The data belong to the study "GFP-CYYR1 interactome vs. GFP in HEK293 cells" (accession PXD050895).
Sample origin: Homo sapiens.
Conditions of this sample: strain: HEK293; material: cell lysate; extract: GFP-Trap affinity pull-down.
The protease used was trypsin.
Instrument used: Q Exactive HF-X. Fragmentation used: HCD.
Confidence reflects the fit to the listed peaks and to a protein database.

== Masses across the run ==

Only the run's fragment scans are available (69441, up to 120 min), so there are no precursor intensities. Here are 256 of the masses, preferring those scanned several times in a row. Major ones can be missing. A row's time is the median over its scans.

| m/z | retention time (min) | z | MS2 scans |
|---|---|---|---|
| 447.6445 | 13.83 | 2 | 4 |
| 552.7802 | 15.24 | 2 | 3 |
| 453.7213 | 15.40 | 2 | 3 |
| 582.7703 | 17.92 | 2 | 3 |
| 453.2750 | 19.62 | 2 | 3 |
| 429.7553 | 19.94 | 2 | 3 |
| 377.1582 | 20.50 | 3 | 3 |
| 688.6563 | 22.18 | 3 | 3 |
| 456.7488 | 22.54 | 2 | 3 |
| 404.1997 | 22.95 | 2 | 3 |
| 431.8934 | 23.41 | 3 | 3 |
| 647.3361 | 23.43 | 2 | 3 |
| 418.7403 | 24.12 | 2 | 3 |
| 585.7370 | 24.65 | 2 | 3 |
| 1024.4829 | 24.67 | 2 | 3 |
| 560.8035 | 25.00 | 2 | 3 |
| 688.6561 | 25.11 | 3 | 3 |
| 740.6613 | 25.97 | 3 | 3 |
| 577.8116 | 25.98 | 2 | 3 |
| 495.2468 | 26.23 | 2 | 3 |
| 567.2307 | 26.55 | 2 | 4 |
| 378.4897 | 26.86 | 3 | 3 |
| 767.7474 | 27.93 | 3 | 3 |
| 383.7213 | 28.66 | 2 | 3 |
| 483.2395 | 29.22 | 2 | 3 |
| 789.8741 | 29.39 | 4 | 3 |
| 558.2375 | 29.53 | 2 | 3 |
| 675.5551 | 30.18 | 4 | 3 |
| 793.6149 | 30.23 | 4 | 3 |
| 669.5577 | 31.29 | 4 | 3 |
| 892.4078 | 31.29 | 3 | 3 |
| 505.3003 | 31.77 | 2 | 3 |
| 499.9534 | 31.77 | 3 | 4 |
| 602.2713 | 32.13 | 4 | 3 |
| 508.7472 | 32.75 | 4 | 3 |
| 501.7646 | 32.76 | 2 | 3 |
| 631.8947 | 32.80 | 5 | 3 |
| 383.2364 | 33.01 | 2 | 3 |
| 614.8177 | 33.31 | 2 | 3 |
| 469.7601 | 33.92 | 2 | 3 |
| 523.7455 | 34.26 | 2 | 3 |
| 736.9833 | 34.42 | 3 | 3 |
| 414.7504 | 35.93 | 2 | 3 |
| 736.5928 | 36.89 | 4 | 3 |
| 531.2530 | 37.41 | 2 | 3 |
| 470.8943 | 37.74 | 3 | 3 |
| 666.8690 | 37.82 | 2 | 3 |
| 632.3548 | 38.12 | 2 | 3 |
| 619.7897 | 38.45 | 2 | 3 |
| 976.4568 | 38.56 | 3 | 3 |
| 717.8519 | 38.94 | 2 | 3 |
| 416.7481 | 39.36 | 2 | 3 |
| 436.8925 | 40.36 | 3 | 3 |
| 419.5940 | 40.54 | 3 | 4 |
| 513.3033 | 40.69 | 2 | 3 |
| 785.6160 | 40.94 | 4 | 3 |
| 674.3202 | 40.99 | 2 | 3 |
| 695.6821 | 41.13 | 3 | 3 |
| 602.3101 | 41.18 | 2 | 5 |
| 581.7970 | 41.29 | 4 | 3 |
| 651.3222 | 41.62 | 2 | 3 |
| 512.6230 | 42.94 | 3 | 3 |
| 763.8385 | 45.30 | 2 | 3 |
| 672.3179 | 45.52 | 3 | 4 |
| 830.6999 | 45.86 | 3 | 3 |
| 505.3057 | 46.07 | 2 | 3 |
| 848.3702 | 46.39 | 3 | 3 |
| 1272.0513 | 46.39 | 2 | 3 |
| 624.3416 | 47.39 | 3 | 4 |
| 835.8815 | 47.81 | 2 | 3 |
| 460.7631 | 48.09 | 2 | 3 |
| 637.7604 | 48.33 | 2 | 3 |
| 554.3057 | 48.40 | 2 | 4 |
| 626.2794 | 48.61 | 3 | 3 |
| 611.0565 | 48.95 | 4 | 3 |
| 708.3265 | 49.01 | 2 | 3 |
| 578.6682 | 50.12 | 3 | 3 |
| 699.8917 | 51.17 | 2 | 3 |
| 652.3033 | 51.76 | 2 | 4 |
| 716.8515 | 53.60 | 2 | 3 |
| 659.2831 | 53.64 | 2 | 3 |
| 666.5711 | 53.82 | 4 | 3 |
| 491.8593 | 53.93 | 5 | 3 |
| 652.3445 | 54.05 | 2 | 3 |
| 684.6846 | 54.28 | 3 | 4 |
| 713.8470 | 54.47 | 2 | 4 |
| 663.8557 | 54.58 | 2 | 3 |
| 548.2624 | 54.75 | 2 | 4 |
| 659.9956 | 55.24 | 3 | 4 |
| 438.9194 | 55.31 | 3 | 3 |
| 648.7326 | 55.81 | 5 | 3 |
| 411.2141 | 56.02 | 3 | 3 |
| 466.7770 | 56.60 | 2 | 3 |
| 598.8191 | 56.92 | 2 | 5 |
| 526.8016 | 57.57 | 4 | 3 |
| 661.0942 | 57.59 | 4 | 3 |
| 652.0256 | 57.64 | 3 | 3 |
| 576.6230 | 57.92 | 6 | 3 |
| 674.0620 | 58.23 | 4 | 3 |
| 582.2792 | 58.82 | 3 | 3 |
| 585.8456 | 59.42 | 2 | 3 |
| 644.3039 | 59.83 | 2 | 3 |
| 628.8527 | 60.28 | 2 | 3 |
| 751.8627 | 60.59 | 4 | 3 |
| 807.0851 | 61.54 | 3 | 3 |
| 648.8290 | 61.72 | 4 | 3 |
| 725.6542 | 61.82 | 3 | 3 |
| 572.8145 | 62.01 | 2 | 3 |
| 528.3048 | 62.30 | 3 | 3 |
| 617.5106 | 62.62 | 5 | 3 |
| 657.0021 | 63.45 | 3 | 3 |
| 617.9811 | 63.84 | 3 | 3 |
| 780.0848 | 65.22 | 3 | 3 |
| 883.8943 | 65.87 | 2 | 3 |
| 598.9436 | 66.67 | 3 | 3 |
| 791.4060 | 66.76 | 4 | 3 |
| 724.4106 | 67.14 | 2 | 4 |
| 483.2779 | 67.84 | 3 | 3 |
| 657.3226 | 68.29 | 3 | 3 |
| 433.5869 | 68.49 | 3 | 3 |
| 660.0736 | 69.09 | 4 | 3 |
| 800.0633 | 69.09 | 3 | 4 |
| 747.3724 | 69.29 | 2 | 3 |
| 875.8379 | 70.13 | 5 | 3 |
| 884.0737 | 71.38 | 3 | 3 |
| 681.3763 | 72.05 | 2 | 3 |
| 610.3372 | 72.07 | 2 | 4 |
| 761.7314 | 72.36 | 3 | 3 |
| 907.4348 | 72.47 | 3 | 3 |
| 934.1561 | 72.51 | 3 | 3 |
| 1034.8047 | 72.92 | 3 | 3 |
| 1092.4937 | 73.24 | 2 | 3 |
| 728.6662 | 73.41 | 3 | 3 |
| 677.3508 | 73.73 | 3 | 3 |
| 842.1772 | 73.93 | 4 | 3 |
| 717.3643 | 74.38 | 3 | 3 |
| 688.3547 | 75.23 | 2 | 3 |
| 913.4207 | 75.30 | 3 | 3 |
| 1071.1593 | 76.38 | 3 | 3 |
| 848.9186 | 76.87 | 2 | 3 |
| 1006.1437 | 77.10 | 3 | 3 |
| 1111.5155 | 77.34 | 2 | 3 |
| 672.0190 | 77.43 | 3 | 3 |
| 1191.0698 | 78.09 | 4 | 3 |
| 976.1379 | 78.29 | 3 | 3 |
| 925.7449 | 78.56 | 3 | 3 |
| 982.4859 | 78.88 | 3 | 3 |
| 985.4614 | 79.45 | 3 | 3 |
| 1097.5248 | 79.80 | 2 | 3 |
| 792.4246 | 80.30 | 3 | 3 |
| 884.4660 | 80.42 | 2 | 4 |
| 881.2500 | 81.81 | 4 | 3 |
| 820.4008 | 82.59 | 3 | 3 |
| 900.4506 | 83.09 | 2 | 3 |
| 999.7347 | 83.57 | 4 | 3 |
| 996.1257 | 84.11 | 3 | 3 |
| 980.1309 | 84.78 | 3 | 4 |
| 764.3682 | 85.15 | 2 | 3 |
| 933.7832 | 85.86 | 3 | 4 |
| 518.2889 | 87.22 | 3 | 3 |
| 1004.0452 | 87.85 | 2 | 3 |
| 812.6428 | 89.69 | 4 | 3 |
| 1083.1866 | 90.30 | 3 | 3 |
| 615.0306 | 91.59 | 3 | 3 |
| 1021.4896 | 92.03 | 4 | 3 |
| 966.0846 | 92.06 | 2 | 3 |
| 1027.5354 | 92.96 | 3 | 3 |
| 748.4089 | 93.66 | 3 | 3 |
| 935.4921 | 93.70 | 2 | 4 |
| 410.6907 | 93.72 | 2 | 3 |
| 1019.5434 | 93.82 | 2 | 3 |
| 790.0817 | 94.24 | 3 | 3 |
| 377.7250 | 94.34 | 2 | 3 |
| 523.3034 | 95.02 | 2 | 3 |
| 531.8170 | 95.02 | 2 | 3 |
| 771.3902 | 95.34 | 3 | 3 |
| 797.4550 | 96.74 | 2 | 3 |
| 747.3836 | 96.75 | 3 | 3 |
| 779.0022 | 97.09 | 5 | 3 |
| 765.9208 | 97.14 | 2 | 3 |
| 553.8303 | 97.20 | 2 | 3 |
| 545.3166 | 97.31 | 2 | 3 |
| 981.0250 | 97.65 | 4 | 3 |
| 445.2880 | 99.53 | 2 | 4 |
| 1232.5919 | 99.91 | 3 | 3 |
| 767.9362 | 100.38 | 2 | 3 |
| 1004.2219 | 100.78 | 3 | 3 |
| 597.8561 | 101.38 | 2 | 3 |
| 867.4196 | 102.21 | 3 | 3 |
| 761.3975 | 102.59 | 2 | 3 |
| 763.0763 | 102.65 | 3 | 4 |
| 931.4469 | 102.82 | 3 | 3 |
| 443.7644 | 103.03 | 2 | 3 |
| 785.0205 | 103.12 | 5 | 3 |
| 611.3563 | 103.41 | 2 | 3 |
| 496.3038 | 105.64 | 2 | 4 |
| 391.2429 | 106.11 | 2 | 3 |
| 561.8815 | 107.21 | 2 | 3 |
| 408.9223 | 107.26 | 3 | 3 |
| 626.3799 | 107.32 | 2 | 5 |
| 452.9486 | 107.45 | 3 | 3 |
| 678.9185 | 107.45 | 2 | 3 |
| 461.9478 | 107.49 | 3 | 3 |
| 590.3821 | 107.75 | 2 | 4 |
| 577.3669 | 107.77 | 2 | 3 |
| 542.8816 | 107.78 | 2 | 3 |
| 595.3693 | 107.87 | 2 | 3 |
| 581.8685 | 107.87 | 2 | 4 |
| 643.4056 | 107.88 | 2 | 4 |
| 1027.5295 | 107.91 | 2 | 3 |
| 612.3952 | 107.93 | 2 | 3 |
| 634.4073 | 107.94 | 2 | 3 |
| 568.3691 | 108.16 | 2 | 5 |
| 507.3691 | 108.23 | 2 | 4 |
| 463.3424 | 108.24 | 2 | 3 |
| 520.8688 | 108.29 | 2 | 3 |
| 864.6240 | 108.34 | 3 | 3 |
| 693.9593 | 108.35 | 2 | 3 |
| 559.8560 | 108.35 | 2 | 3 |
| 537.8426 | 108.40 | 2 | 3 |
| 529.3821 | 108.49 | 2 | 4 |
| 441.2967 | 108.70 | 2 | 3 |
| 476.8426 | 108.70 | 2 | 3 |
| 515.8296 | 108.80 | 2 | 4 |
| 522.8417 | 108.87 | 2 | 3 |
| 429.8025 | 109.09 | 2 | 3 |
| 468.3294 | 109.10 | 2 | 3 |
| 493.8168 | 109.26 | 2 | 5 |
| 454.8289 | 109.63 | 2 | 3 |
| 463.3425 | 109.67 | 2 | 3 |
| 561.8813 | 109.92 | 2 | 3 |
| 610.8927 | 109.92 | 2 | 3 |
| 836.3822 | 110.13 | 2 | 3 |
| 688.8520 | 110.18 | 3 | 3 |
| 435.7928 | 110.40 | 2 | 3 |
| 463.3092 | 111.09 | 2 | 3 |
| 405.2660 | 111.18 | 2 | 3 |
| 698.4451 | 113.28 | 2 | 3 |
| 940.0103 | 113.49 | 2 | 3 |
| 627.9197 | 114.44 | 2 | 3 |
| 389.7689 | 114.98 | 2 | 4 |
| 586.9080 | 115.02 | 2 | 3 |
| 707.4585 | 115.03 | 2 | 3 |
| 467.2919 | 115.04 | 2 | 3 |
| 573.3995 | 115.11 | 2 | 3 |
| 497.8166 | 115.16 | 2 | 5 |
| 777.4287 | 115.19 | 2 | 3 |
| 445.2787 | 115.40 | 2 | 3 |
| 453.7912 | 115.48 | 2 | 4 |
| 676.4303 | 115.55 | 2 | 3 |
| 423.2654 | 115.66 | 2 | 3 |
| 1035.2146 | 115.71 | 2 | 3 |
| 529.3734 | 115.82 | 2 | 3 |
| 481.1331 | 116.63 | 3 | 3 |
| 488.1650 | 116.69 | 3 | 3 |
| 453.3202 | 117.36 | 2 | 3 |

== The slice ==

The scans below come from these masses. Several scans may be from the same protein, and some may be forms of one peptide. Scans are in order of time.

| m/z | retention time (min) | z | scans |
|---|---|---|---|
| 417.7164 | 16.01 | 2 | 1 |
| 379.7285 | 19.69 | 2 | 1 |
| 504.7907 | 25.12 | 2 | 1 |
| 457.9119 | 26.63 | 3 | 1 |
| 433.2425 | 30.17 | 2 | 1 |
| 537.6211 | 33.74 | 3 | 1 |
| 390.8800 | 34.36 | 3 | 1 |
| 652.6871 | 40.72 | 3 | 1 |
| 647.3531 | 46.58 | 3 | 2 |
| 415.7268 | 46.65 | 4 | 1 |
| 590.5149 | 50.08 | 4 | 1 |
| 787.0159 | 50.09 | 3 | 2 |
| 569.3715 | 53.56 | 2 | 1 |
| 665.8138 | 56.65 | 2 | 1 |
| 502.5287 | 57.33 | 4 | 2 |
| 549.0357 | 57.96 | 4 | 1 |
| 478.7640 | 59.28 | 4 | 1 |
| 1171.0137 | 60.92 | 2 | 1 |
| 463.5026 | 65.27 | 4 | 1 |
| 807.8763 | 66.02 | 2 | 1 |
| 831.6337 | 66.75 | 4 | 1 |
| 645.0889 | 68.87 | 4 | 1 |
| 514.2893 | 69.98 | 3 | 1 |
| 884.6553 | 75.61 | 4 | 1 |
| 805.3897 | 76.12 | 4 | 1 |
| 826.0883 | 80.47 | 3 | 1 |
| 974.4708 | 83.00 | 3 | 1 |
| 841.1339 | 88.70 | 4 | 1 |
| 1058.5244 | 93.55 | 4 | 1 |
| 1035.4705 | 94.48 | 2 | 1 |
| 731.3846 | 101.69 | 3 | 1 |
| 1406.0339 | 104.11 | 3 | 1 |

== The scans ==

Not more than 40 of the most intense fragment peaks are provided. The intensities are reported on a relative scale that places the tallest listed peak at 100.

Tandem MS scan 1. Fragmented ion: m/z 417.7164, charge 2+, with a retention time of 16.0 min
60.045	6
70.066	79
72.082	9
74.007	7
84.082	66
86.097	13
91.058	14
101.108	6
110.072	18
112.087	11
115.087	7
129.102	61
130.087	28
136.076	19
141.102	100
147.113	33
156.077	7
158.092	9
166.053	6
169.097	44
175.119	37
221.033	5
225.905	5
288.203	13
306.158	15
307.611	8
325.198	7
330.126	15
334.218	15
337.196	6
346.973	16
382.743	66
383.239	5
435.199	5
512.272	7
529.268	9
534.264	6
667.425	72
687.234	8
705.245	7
Best match: SGRVEMR [90%]
From: Kelch-like protein 11 (KLHL11, Q9NVR0)
Matched peaks:
60.05 a1
72.08 imm. V
112.09 imm. R-NH3
158.09 y1-NH3
175.12 y1
306.16 y2
435.20 y3
529.27 b5
534.26 y4

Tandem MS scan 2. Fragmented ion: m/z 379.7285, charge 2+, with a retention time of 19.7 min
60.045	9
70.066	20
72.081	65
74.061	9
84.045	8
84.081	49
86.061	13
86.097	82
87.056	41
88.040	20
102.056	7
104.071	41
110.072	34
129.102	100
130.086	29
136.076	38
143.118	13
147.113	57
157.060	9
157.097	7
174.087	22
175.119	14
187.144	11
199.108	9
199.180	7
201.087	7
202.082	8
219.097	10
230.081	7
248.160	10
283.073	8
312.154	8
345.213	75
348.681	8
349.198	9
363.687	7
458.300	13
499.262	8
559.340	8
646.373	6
Best match: GAVRDLK [65%] or TPSRGLK [5%]
The evidence is split between these peptides.
From: IQ domain-containing protein E (IQCE, Q6IPM2), if the peptide is right
Matched peaks, taking the likeliest candidate:
72.08 imm. V
84.08 imm. K-NH3
86.10 imm. L/I
88.04 imm. D
129.10 y1-H2O
130.09 y1-NH3
147.11 y1
499.26 b5

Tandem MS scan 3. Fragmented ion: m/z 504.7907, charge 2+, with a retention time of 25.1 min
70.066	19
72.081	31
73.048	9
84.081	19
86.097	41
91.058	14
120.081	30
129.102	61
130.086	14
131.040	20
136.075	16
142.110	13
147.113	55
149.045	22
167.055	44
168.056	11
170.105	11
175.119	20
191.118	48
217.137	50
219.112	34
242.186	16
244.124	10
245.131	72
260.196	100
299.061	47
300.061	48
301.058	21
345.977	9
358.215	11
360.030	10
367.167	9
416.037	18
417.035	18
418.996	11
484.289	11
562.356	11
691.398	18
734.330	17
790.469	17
Best match: AFVESSKLK [99%]
From: Transcriptional repressor protein YY1 (YY1, P25490) (or a close relative)
Matched peaks:
72.08 imm. V
84.08 imm. K-NH3
86.10 imm. L/I
120.08 imm. F
129.10 y1-H2O
130.09 y1-NH3
147.11 y1
191.12 a2
219.11 b2
242.19 y2-H2O
260.20 y2
562.36 y5
691.40 y6
790.47 y7

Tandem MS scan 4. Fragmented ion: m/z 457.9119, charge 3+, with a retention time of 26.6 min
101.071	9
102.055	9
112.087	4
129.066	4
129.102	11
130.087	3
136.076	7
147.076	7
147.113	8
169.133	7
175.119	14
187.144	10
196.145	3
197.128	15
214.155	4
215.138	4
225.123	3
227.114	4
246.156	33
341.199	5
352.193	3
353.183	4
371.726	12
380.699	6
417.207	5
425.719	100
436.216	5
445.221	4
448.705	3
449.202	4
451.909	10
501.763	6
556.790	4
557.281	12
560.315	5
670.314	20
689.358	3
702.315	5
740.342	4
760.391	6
Best match: QLQLEAEEQRK [99%]
From: Leucine-rich repeat-containing protein 47 (LRRC47, Q8N1G4)
Matched peaks:
101.07 a1
102.06 imm. E
112.09 imm. R-NH3
129.10 y1-H2O
130.09 y1-NH3
147.11 y1
214.16 a2
225.12 b2-NH3
352.19 b3-H2O
353.18 b3-NH3
380.70 y6^2
436.22 y7-H2O^2
445.22 y7^2
451.91 parent-H2O^3
501.76 y8^2
556.79 y9-H2O^2
557.28 y9-NH3^2
560.32 y4
689.36 y5
760.39 y6

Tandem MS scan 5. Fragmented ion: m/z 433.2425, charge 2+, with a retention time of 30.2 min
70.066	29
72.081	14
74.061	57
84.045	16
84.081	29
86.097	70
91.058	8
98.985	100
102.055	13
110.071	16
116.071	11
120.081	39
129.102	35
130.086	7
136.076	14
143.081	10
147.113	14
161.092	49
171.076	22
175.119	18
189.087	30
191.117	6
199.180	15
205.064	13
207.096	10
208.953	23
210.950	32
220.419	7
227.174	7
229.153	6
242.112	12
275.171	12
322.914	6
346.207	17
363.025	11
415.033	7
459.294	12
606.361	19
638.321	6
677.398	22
Best match: TSAFIAGAK [99%]
From: Activating signal cointegrator 1 complex subunit 3 (ASCC3, Q8N3C0)
Matched peaks:
74.06 a1
84.08 imm. K-NH3
86.10 imm. L/I
120.08 imm. F
129.10 y1-H2O
130.09 y1-NH3
147.11 y1
161.09 a2
171.08 b2-H2O
189.09 b2
242.11 b3-H2O
275.17 y3
346.21 y4
459.29 y5
606.36 y6
677.40 y7

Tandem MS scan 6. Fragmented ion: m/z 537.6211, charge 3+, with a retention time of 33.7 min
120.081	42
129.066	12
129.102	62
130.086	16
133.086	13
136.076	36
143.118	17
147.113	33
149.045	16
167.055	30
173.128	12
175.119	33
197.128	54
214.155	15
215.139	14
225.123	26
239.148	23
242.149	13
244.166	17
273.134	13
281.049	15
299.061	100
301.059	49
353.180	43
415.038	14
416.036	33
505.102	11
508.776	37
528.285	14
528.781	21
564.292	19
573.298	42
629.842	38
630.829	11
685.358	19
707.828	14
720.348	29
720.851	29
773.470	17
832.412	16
Best match: (pyro)-QLQLEAEEQRKQK [90%]
From: Leucine-rich repeat-containing protein 47 (LRRC47, Q8N1G4)
Matched peaks:
129.10 y1-H2O
130.09 y1-NH3
147.11 y1
197.13 a2
225.12 b2
353.18 b3
508.78 y8^2
564.29 y9-H2O^2
573.30 y9^2
629.84 y10^2
685.36 y11-NH3^2

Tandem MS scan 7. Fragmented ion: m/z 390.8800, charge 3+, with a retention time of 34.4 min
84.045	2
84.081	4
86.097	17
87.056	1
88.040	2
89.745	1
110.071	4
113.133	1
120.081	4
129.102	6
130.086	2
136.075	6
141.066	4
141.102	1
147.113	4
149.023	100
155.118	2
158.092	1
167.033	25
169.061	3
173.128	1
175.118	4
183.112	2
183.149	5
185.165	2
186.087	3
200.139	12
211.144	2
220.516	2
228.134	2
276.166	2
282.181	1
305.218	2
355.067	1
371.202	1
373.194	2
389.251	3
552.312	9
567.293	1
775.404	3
Best match: ANPLAYGISHK [90%]
From: Activating signal cointegrator 1 complex subunit 3 (ASCC3, Q8N3C0)
Matched peaks:
84.08 imm. K-NH3
86.10 imm. L/I
87.06 imm. N
110.07 imm. H
129.10 y1-H2O
130.09 y1-NH3
136.08 imm. Y
147.11 y1
158.09 a2
169.06 b2-NH3
186.09 b2
371.20 y3
775.40 y7

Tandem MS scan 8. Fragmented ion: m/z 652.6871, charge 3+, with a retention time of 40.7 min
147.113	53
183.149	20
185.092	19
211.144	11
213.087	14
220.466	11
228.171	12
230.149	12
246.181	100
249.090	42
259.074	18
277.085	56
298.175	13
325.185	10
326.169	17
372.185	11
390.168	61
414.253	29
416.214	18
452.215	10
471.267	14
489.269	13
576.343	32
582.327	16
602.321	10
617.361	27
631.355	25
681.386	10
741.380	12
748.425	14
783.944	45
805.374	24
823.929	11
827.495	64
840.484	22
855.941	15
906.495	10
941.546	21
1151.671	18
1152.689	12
Best match: M(ox)EIATKDPLNPIKQDVK [99%]
From: Inorganic pyrophosphatase (PPA1, Q15181)
Matched peaks:
147.11 y1
183.15 internal PL-CO
211.14 internal PL
213.09 b2-CH4SO
228.17 y2-H2O
230.15 internal TK
246.18 y2
249.09 a2
259.07 b2-H2O
277.09 b2
325.19 internal PLN
326.17 b3-CH4SO
372.19 internal KQD
390.17 b3
414.25 y7^2
416.21 internal ATKD
471.27 y8^2
489.27 y4
576.34 y10^2
582.33 internal PIKQD
617.36 y5
631.36 parent-CH4SO^3
741.38 b7-CH4SO
748.43 y13^2
783.94 y14^2
805.37 b7
827.50 y7
840.48 y15^2
855.94 b15^2
941.55 y8
1151.67 y10

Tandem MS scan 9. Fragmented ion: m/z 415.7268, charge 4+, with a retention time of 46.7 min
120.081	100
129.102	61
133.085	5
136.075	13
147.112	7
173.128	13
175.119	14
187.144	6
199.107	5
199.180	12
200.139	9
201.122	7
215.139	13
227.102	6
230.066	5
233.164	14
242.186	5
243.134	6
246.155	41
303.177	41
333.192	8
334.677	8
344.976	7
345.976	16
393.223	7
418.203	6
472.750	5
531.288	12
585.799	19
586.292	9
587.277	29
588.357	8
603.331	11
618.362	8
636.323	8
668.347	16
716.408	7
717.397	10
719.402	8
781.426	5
Best match: FIKTPEYLHIDQR [99%]
From: GTP-binding protein 1 (GTPBP1, O00178)
Matched peaks:
120.08 imm. F
136.08 imm. Y
175.12 y1
199.11 internal TP
227.10 internal PE
233.16 a2
242.19 internal IK
303.18 y2
334.68 y5^2
418.20 y3
472.75 y7^2
531.29 y4
585.80 y9^2
636.32 y10^2
668.35 y5
781.43 y6

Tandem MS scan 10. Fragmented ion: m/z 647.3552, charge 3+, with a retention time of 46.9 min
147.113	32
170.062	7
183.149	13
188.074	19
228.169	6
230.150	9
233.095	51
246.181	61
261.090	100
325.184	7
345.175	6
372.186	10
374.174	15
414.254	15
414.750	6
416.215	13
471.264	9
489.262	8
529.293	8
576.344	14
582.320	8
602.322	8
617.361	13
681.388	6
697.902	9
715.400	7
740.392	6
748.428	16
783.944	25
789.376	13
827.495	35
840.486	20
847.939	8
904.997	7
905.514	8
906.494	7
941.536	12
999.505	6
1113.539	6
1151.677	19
Against scan 8, the neutral mass is about 16.00 Da lighter. The peaks in common include scan 8's y7, y7^2, y8, y10, y10^2, y13^2, y14^2 and y15^2. Moved by the same mass, divided by the ion's charge: scan 8's b2 to 261.09, b3 to 374.17, b7 to 789.38, b15^2 to 847.94.
Best match: MEIATKDPLNPIKQDVK [99%]
From: Inorganic pyrophosphatase (PPA1, Q15181)
Matched peaks:
147.11 y1
228.17 y2-H2O
230.15 internal TK
233.10 a2
246.18 y2
261.09 b2
325.18 internal PLN
345.18 internal TKD
372.19 internal KQD
374.17 b3
414.25 y7^2
416.22 internal ATKD
489.26 y4
576.34 y10^2
582.32 internal PIKQD
617.36 y5
681.39 internal PIKQDV
697.90 y12^2
748.43 y13^2
783.94 y14^2
789.38 b7
827.50 y7
840.49 y15^2
847.94 b15^2
905.00 y16^2
941.54 y8
999.51 b9
1151.68 y10

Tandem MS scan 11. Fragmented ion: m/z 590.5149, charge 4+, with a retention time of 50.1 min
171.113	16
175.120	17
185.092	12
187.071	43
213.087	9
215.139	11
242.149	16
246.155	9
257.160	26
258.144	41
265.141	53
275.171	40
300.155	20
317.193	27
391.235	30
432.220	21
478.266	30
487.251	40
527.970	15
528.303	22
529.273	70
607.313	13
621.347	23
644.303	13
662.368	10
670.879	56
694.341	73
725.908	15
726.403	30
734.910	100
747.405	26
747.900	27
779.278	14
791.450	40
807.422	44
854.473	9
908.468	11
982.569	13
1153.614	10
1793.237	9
Best match: GISCM(ox)NTTLSESPFKCDPDAAR [90%]
From: Inorganic pyrophosphatase (PPA1, Q15181)
Matched peaks:
171.11 b2
175.12 y1
246.16 y2
258.14 b3
265.14 y5^2
317.19 y3
432.22 y4
529.27 y5
644.30 y6

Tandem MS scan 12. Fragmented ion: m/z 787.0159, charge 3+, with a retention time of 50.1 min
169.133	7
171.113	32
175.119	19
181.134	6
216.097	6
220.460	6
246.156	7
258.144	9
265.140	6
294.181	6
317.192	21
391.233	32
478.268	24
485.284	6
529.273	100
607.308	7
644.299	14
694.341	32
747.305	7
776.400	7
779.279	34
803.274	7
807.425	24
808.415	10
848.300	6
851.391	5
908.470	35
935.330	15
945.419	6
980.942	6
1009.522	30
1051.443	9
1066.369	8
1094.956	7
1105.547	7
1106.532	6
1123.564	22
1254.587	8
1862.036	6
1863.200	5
The same neutral mass as scan 11, at another charge and at about the same time. Shared peaks include scan 11's b2, b3, y1, y2, y3, y5, y5^2 and y6.
Best match: GISCM(ox)NTTLSESPFKCDPDAAR [90%]
From: Inorganic pyrophosphatase (PPA1, Q15181)
Matched peaks:
171.11 b2
175.12 y1
246.16 y2
258.14 b3
265.14 y5^2
317.19 y3
529.27 y5
644.30 y6
747.31 y7
1051.44 y19^2
1094.96 y20^2

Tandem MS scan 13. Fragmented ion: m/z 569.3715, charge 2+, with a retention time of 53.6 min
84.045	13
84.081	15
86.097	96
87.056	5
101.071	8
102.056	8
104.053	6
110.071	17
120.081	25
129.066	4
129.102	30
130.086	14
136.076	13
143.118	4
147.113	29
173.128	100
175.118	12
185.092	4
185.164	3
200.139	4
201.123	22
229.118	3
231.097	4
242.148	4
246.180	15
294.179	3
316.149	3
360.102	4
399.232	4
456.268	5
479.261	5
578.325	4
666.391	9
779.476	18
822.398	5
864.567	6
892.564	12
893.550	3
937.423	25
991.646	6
Best match: RLEPLGIIVK [99%]
From: Activating signal cointegrator 1 complex subunit 3 (ASCC3, Q8N3C0)
Matched peaks:
84.05 imm. E-H2O
84.08 imm. K-NH3
86.10 imm. L/I
102.06 imm. E
129.10 y1-H2O
130.09 y1-NH3
147.11 y1
246.18 y2
399.23 b3
479.26 b4-NH3
666.39 b6
779.48 b7
864.57 a8
892.56 b8
Apparently also in the isolation window: SLDDEVNAFK (2+), giving b2 201.12, y2 294.18, b3 316.15, y5 578.33, y7 822.40, y8 937.42

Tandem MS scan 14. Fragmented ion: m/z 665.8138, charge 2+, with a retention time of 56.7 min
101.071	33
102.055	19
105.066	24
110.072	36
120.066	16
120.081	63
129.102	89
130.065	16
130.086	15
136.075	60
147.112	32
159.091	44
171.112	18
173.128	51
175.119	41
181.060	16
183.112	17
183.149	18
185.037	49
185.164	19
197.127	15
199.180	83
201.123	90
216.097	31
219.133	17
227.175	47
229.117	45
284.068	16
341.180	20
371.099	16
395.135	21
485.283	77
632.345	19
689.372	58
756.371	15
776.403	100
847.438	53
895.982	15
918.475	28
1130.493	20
Best match: unidentified

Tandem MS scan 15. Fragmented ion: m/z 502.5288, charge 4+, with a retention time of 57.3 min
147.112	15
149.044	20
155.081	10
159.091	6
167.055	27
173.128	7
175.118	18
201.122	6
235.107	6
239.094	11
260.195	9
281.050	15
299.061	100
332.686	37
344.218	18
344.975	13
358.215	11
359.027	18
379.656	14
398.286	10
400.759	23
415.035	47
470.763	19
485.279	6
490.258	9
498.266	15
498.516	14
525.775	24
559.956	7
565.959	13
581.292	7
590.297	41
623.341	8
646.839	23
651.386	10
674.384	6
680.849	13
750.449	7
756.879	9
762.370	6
Best match: RLKPGYLEATVDWFRR [99%]
From: Inorganic pyrophosphatase (PPA1, Q15181)
Matched peaks:
159.09 imm. W
175.12 y1
332.69 y4^2
358.22 b6^2
398.29 b3
470.76 b8-NH3^2
490.26 y7^2
498.27 parent-NH3^4
498.52 parent-NH3^4 iso1
525.78 y8^2
581.29 y9-H2O^2
590.30 y9^2
646.84 y10^2
756.88 y12^2
762.37 y5-NH3

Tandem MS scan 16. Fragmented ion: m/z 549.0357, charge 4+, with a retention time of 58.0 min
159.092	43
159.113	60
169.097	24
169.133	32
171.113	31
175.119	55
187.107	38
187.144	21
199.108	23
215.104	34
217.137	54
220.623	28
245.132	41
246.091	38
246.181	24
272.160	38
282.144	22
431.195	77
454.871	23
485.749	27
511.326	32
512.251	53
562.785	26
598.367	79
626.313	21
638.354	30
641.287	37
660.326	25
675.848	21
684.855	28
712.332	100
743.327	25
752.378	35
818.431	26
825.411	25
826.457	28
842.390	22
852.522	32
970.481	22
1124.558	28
Best match: VDAERDGVKVPTTLAEYCVK [99%]
From: Ubiquitin-conjugating enzyme E2 R1 (CDC34, P49427)
Matched peaks:
187.11 a2
215.10 b2
246.18 y2
485.75 b9^2
512.25 y4
562.79 y10^2
641.29 y5
675.85 b13-H2O^2
684.86 b13^2
712.33 y6
743.33 b7
825.41 y7
842.39 b8
970.48 b9
1124.56 y10

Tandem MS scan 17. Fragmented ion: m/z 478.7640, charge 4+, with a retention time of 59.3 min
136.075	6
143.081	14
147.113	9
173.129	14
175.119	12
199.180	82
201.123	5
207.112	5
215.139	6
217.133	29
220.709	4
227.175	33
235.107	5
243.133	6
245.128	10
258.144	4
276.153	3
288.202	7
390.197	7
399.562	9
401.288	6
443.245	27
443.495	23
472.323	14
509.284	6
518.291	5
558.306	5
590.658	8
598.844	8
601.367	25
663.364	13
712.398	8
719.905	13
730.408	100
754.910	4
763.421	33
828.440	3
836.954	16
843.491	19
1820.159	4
Best match: AAPFSLEYRVFLKNEK [99%]
From: Inorganic pyrophosphatase (PPA1, Q15181)
Matched peaks:
136.08 imm. Y
143.08 b2
147.11 y1
258.14 y2-H2O
276.15 y2
390.20 y3
399.56 y9^3
443.25 y14^4
443.50 y14^4 iso1
509.28 y12^3
518.29 y4
558.31 y13^3
590.66 y14^3
598.84 y9^2
663.36 y10^2
719.91 y11^2
754.91 y12-NH3^2
763.42 y12^2
828.44 y13-NH3^2
836.95 y13^2
Apparently also in the isolation window: LLEEALLR (2+), giving y1 175.12, b2 227.18, y2 288.20, y3 401.29, y4 472.32, y5 601.37, y6 730.41, y7 843.49

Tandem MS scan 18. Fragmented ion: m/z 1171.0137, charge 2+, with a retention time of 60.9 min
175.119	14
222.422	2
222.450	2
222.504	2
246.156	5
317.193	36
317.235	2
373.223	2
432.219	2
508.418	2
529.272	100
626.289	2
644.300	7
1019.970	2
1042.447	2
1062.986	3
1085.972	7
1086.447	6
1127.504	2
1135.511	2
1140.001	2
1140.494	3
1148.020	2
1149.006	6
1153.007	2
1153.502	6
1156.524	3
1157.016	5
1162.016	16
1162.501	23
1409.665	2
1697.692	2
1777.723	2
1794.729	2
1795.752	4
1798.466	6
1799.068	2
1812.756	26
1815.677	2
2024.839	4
Best match: GISCM(ox)NTTLSES(-h2o)PFKCDPDAAR [15%] or GISCM(ox)NT(-h2o)TLSESPFKCDPDAAR [5%] or GISCM(ox)NTT(-h2o)LSESPFKCDPDAAR [5%]
These differ only in where the modification sits.
From: Inorganic pyrophosphatase (PPA1, Q15181), if the peptide is right
Matched peaks, taking the likeliest candidate:
175.12 y1
246.16 y2
317.19 y3
373.22 internal PFK
432.22 y4
529.27 y5
626.29 y6-H2O
644.30 y6
1042.45 y19^2
1085.97 y20^2
1162.02 parent-H2O^2
1162.50 parent-NH3^2
1812.76 b17
2024.84 b19

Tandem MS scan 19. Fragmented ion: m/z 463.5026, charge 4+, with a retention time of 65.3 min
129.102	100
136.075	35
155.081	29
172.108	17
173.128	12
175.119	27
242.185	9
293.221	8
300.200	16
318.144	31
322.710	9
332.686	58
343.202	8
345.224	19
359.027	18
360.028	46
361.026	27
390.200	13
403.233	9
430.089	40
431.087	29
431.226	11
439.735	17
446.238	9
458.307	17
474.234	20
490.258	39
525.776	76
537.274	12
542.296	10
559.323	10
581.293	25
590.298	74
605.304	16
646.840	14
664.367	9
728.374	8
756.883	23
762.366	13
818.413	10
Against scan 15, this peptide measures about 156.10 Da lighter. Recurring here: that scan's y1, y4^2, y7^2, y8^2, y9^2, y10^2 and y12^2. Shifted by that mass: that scan's b3 to 242.19 (b2 here).
Best match: LKPGYLEATVDWFRR [99%]
From: Inorganic pyrophosphatase (PPA1, Q15181)
Matched peaks:
136.08 imm. Y
155.08 internal PG
175.12 y1
242.19 b2
318.14 internal PGY
332.69 y4^2
390.20 y5^2
431.23 internal PGYL
439.74 y6^2
446.24 internal KPGY
490.26 y7^2
525.78 y8^2
537.27 y13^3
542.30 b5-NH3
559.32 b5
581.29 y9-H2O^2
590.30 y9^2
646.84 y10^2
664.37 y4
728.37 y11^2
756.88 y12^2
762.37 y5-NH3

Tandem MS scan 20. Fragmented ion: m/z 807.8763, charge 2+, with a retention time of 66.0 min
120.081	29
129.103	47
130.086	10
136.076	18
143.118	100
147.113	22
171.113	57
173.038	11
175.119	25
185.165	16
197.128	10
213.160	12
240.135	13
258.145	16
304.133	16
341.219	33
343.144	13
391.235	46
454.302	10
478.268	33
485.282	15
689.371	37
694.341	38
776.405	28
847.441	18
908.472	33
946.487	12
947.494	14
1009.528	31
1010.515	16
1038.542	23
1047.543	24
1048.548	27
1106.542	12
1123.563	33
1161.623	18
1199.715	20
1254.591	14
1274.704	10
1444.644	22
Best match: GISCMNTTLSESPFK [99%]
From: Inorganic pyrophosphatase (PPA1, Q15181)
Matched peaks:
120.08 imm. F
129.10 y1-H2O
130.09 y1-NH3
143.12 a2
147.11 y1
171.11 b2
240.14 b3-H2O
258.15 b3
304.13 internal ISC
343.14 b4-H2O
391.24 y3
478.27 y4
694.34 y6
908.47 y8
1009.53 y9
1106.54 y10-NH3
1123.56 y10
1254.59 y11
1444.64 y13

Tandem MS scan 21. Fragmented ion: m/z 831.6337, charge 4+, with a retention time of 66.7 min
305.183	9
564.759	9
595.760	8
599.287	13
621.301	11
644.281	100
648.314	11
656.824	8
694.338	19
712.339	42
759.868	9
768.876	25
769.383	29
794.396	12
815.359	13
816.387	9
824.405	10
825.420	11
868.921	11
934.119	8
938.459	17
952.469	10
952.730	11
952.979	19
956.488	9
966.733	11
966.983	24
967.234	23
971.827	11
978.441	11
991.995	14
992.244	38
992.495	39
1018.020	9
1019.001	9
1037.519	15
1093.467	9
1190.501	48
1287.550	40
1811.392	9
Best match: KDIDHETVVEEQIIGENSPPDYSEYMTGK [90%]
From: Transcriptional repressor protein YY1 (YY1, P25490)
Matched peaks:
305.18 y3
595.76 y10^2
599.29 y5
644.28 y11^2
648.31 b11^2
712.34 b12^2
759.87 b13-H2O^2
768.88 b13^2
769.38 b13^2 iso1
815.36 y7
825.42 b14^2
938.46 b8
978.44 y8
1019.00 b18^2
1037.52 b9
1093.47 y9
1190.50 y10
1287.55 y11

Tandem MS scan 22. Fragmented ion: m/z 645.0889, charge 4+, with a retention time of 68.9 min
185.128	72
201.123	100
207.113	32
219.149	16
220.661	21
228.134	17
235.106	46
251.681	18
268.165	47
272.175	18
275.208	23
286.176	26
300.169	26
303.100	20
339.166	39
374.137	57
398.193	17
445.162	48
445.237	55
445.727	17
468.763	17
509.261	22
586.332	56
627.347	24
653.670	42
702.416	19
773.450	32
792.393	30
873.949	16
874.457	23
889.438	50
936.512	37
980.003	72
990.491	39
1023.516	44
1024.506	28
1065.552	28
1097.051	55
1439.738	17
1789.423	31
Best match: AITVFSPDGHLFQVEYAQEAVKK [99%]
From: Proteasome subunit alpha type-7 (PSMA7, O14818) (or a close relative)
Matched peaks:
185.13 b2
268.17 b3-H2O
275.21 y2
286.18 b3
468.76 y8^2
653.67 y17^3
702.42 y6
773.45 y7
873.95 y15^2
874.46 y15^2 iso1
936.51 y8
980.00 y17^2
1023.52 y18^2
1065.55 y9
1097.05 y19^2
1439.74 y12

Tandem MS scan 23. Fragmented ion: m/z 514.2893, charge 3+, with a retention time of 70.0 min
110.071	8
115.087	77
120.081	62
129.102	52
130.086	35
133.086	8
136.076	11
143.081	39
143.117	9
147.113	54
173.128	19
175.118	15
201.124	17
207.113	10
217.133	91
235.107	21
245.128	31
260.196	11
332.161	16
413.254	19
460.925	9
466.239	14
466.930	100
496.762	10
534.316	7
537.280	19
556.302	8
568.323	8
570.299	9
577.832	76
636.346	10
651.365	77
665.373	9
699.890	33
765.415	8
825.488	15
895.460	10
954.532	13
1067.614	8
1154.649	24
Compared with scan 17, this peptide measures about 371.18 Da lighter. Shared peaks include scan 17's b2 and y1. Moved by the same mass, divided by the ion's charge: scan 17's y9^2 to 413.25 (y6^2 here), y11^2 to 534.32 (y8^2 here), y12^2 to 577.83 (y9^2 here), y13^2 to 651.37 (y10^2 here), y14^3 to 466.93 (y11^3 here).
Best match: AAPFSLEYRVFLK [99%]
From: Inorganic pyrophosphatase (PPA1, Q15181)
Matched peaks:
115.09 a2
120.08 imm. F
129.10 y1-H2O
130.09 y1-NH3
136.08 imm. Y
143.08 b2
147.11 y1
173.13 internal SL-CO
201.12 internal SL
207.11 internal FS-CO
217.13 internal PF-CO
235.11 internal FS
245.13 internal PF
260.20 y2
332.16 internal PFS
413.25 y6^2
466.93 y11^3
534.32 y8^2
577.83 y9^2
651.37 y10^2
699.89 y11^2
825.49 y6
954.53 y7
1067.61 y8
1154.65 y9
Apparently also in the isolation window: LGFHLPLEVAYQR (3+), giving y1 175.12, y3 466.24, y4 537.28, b5 568.32, y5 636.35, b6 665.37

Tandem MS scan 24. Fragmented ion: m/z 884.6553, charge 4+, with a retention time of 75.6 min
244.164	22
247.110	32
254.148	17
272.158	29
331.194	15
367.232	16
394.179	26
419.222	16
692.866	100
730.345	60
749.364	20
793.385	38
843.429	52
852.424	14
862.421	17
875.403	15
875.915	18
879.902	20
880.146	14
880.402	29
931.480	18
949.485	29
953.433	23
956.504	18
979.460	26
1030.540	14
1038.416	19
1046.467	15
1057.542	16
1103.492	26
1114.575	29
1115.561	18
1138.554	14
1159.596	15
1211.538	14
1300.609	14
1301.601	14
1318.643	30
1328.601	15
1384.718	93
Best match: RSTYLGDWYSVN(deam)WM(ox)EDSDVEDLTKETLHK at M+1 [35%] or RSTYLGDWYSVNWM(ox)EDSDVEDLTKETLHK at M+2 [25%]
Deamidation and a 13C precursor both add about 1 Da.
From: Legumain (LGMN, Q99538), if the peptide is right
Matched peaks, taking the likeliest candidate:
749.36 y13-NH3^2
793.39 b7
879.90 parent-H2O^4
880.15 parent-NH3^4
880.40 parent-NH3^4 iso1
953.43 y16^2
979.46 b8
1046.47 y17^2
1211.54 b10-H2O
1328.60 b11

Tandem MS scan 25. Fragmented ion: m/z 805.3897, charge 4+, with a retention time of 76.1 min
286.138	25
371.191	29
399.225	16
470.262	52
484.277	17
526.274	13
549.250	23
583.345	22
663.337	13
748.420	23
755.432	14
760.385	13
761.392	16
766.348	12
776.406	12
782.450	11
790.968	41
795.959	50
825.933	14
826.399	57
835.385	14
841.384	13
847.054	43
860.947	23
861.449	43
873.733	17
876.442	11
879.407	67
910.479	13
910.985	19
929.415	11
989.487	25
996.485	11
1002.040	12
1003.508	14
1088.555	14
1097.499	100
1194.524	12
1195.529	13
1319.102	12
Best match: AIVDALPPPCESACTVPTDVDKWFHHQKN [90%]
From: Inorganic pyrophosphatase (PPA1, Q15181)
Matched peaks:
286.14 internal VDA
399.23 b4
470.26 b5
526.27 y4
583.35 b6
663.34 y5
826.40 y13^2
847.05 y22^3
879.41 y23^3
996.49 y7
1088.56 b11-H2O

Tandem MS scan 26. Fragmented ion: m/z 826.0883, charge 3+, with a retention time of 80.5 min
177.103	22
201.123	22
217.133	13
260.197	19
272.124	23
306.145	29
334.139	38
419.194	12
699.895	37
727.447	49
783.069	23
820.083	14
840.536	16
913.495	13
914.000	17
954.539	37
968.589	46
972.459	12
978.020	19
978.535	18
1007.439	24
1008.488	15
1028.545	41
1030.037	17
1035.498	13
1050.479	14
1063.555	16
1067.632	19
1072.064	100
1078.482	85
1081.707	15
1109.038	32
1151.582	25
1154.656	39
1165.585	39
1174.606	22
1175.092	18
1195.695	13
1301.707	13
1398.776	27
Compared with scan 23, the neutral mass is about 935.40 Da heavier. The peaks in common include scan 23's y2, y7, y8, y9 and y11^2. Moved by the same mass: scan 23's b2 to 1078.48 (b10 here).
Best match: (ac)-SGFSTEERAAPFSLEYRVFLK [99%]
From: Inorganic pyrophosphatase (PPA1, Q15181)
Matched peaks:
201.12 internal SL
260.20 y2
306.15 a3
334.14 b3
699.90 y11^2
783.07 y20^3
820.08 parent-H2O^3
913.50 y15^2
914.00 y15^2 iso1
954.54 y7
978.02 y16^2
1007.44 b9
1028.55 y17^2
1035.50 b18^2
1050.48 a10
1063.56 y18-NH3^2
1067.63 y8
1072.06 y18^2
1078.48 b10
1109.04 b19^2
1154.66 y9
1165.59 b20^2
1398.78 y11

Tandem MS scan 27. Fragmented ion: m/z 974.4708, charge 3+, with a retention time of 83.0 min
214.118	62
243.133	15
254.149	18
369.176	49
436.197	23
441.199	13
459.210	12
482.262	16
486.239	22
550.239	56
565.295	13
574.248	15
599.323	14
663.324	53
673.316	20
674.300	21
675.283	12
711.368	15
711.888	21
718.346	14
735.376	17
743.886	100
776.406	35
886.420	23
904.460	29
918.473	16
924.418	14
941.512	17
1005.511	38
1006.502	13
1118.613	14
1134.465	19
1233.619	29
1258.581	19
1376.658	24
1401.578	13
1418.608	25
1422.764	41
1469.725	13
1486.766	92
Best match: unidentified

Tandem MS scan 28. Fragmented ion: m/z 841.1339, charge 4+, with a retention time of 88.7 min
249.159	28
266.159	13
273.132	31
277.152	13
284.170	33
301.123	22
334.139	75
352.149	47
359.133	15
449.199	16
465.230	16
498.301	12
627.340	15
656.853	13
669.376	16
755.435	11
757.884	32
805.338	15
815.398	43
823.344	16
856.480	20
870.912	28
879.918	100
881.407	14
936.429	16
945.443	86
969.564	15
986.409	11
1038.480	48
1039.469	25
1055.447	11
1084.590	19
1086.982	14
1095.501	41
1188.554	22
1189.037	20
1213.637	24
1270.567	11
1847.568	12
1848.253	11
Best match: STYLGDWYSVNWMEDSDVEDLTKETLHK [99%]
From: Legumain (LGMN, Q99538)
Matched peaks:
249.16 internal YL-CO
266.16 y2-H2O
277.15 internal YL
284.17 y2
334.14 b3-H2O
352.15 b3
359.13 internal GDW
449.20 internal YLGD
465.23 b4
498.30 y4
627.34 y5
656.85 y11^2
755.44 y6
757.88 y13^2
805.34 b7-H2O
815.40 y14^2
823.34 b7
856.48 y7
870.91 y15-H2O^2
879.92 y15^2
936.43 y16-H2O^2
945.44 y16^2
969.56 y8
986.41 b8
1038.48 y17^2
1055.45 b9-H2O
1084.59 y9
1086.98 y18-NH3^2
1095.50 y18^2
1188.55 y20^2
1213.64 y10

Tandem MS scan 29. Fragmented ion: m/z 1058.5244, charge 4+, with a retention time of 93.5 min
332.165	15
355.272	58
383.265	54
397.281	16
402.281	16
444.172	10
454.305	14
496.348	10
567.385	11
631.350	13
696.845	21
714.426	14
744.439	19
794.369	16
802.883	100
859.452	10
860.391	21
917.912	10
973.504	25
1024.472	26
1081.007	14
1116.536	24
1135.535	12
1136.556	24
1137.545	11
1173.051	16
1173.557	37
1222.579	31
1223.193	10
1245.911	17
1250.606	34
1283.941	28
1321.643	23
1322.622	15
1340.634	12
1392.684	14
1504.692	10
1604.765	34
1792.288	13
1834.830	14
Best match: VLGILAM(ox)IDEGETDWKVIAINVDDPDAANYNDINDVKR [99%]
From: Inorganic pyrophosphatase (PPA1, Q15181)
Matched peaks:
332.17 internal LAM(ox)
355.27 a4
383.27 b4
397.28 internal LGIL
402.28 y3
444.17 internal NVDD
496.35 b5
567.39 b6
631.35 y5
696.85 y12^2
714.43 b7
744.44 y6
794.37 y14-NH3^2
802.88 y14^2
859.45 y7
860.39 y15^2
917.91 y16^2
973.50 y8
1024.47 y18^2
1081.01 y19^2
1116.54 y20^2
1135.54 y30^3
1136.56 y9
1245.91 y33^3
1250.61 y10
1321.64 y11
1392.68 y12
1604.77 y14
1834.83 y16

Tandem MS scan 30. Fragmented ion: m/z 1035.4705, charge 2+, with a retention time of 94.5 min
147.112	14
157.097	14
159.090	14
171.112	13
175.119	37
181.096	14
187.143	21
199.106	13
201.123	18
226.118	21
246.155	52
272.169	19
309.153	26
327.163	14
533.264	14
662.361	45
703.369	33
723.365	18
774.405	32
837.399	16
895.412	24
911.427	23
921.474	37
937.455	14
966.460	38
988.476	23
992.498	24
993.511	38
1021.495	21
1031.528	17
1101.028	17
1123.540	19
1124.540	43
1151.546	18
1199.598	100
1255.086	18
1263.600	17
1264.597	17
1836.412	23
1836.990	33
Best match: ICALDDNVCMAFAGLTADAR [90%]
From: Proteasome subunit alpha type-7 (PSMA7, O14818)
Matched peaks:
175.12 y1
246.16 y2
533.26 y5
703.37 y7
774.41 y8
921.47 y9
1123.54 y11

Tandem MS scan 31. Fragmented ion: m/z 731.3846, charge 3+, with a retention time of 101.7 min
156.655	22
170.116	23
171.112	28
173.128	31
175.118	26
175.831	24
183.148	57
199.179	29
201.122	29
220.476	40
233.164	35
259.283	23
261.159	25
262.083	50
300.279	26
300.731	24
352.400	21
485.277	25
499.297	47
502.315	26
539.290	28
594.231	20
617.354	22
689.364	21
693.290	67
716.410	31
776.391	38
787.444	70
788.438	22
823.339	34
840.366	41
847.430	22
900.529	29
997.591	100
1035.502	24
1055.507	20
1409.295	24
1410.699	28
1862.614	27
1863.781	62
Best match: M(ox)NFANVFIGANPLAVDLLEK [99%]
From: Mitogen-activated protein kinase 14 (MAPK14, Q16539)
Matched peaks:
171.11 internal IG
233.16 internal FI-CO
261.16 internal FI
262.08 b2
499.30 y9^2
502.32 y4
594.23 b5
617.35 y5
693.29 b6
716.41 y6
787.44 y7
823.34 b7-NH3
840.37 b7
900.53 y8
997.59 y9

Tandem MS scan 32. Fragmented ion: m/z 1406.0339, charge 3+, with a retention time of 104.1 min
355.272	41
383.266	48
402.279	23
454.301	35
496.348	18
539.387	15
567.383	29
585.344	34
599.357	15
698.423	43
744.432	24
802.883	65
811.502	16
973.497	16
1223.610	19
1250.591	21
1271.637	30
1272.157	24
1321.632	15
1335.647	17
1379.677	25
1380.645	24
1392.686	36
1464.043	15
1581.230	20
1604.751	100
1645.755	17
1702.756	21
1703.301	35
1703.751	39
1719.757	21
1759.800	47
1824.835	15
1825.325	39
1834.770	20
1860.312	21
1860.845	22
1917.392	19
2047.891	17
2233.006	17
Best match: VLGILAMIDEGETDWKVIAIN(deam)VDDPDAANYNDINDVKR [45%]
From: Inorganic pyrophosphatase (PPA1, Q15181), if the peptide is right
Matched peaks:
383.27 b4
402.28 y3
496.35 b5
539.39 a6
567.38 b6
698.42 b7
744.43 y6
802.88 y14^2
811.50 b8
973.50 y8
1223.61 b12-H2O
1250.59 y10
1321.63 y11
1392.69 y12
1581.23 y28^2
1604.75 y14
1645.76 y29^2
1702.76 y15-NH3
1703.30 y30^2
1703.75 y15-NH3 iso1
1719.76 y15
1759.80 y31^2
1825.33 y32^2
1834.77 y16
1860.85 y33^2
1917.39 y34^2
2233.01 y20

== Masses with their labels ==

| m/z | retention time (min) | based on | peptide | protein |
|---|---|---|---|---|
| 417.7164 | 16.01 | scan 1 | SGRVEMR | KLHL11 |
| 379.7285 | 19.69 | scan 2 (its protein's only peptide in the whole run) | GAVRDLK (uncertain) | IQCE, if the peptide is right (rests on one peptide) |
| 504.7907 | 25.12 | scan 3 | AFVESSKLK | YY1 (or a close relative) |
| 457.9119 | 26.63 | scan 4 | QLQLEAEEQRK | LRRC47 |
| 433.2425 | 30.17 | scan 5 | TSAFIAGAK | ASCC3 |
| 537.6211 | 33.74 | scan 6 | (pyro)-QLQLEAEEQRKQK | LRRC47 |
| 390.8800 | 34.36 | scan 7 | ANPLAYGISHK | ASCC3 |
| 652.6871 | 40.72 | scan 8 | M(ox)EIATKDPLNPIKQDVK | PPA1 |
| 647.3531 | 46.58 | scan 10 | MEIATKDPLNPIKQDVK | PPA1 |
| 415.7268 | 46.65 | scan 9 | FIKTPEYLHIDQR | GTPBP1 |
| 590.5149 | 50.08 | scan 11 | GISCM(ox)NTTLSESPFKCDPDAAR | PPA1 |
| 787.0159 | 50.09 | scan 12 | GISCM(ox)NTTLSESPFKCDPDAAR | PPA1 |
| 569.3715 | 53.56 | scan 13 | RLEPLGIIVK | ASCC3 |
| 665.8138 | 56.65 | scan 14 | unknown | - |
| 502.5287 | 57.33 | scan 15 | RLKPGYLEATVDWFRR | PPA1 |
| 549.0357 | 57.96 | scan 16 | VDAERDGVKVPTTLAEYCVK | CDC34 |
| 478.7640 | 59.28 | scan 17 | AAPFSLEYRVFLKNEK | PPA1 |
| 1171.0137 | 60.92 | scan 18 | GISCM(ox)NTTLSES(-h2o)PFKCDPDAAR (only a guess) | PPA1, if the peptide is right |
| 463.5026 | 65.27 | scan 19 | LKPGYLEATVDWFRR | PPA1 |
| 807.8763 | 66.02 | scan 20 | GISCMNTTLSESPFK | PPA1 |
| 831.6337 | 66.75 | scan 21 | KDIDHETVVEEQIIGENSPPDYSEYMTGK | YY1 |
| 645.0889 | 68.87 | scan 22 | AITVFSPDGHLFQVEYAQEAVKK | PSMA7 (or a close relative) |
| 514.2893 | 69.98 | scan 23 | AAPFSLEYRVFLK | PPA1 |
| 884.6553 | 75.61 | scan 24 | RSTYLGDWYSVN(deam)WM(ox)EDSDVEDLTKETLHK at M+1 (only a guess) | LGMN, if the peptide is right |
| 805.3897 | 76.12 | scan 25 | AIVDALPPPCESACTVPTDVDKWFHHQKN | PPA1 |
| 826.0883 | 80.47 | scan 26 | (ac)-SGFSTEERAAPFSLEYRVFLK | PPA1 |
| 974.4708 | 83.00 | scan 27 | unknown | - |
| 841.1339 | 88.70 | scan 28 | STYLGDWYSVNWMEDSDVEDLTKETLHK | LGMN |
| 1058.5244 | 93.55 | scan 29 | VLGILAM(ox)IDEGETDWKVIAINVDDPDAANYNDINDVKR | PPA1 |
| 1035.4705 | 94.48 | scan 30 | ICALDDNVCMAFAGLTADAR | PSMA7 |
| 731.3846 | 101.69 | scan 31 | M(ox)NFANVFIGANPLAVDLLEK | MAPK14 |
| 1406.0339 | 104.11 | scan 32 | VLGILAMIDEGETDWKVIAIN(deam)VDDPDAANYNDINDVKR (only a guess) | PPA1, if the peptide is right |

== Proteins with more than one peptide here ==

- Scans 3 and 21: 2 peptides of Transcriptional repressor protein YY1 (YY1, P25490). These scans cover residues 230-258 and 333-341 of its 414 residues. 1 of the peptides could also come from a close relative.
- Scans 4 and 6: 2 peptides of Leucine-rich repeat-containing protein 47 (LRRC47, Q8N1G4). These scans cover residues 415-427 of its 583 residues.
- Scans 5, 7 and 13: 3 peptides of Activating signal cointegrator 1 complex subunit 3 (ASCC3, Q8N3C0). These scans cover residues 415-423, 553-562 and 928-938 of its 2202 residues.
- Scans 8, 10, 11, 12, 15, 17, 19, 20, 23, 25, 26 and 29: 10 peptides of Inorganic pyrophosphatase (PPA1, Q15181). These scans cover residues 2-25, 58-74, 140-192 and 239-289 of its 289 residues. Scans 18 and 32 may belong here too.
- Scans 22 and 30: 2 peptides of Proteasome subunit alpha type-7 (PSMA7, O14818). These scans cover residues 6-28 and 62-81 of its 248 residues. 1 of the peptides could also come from a close relative.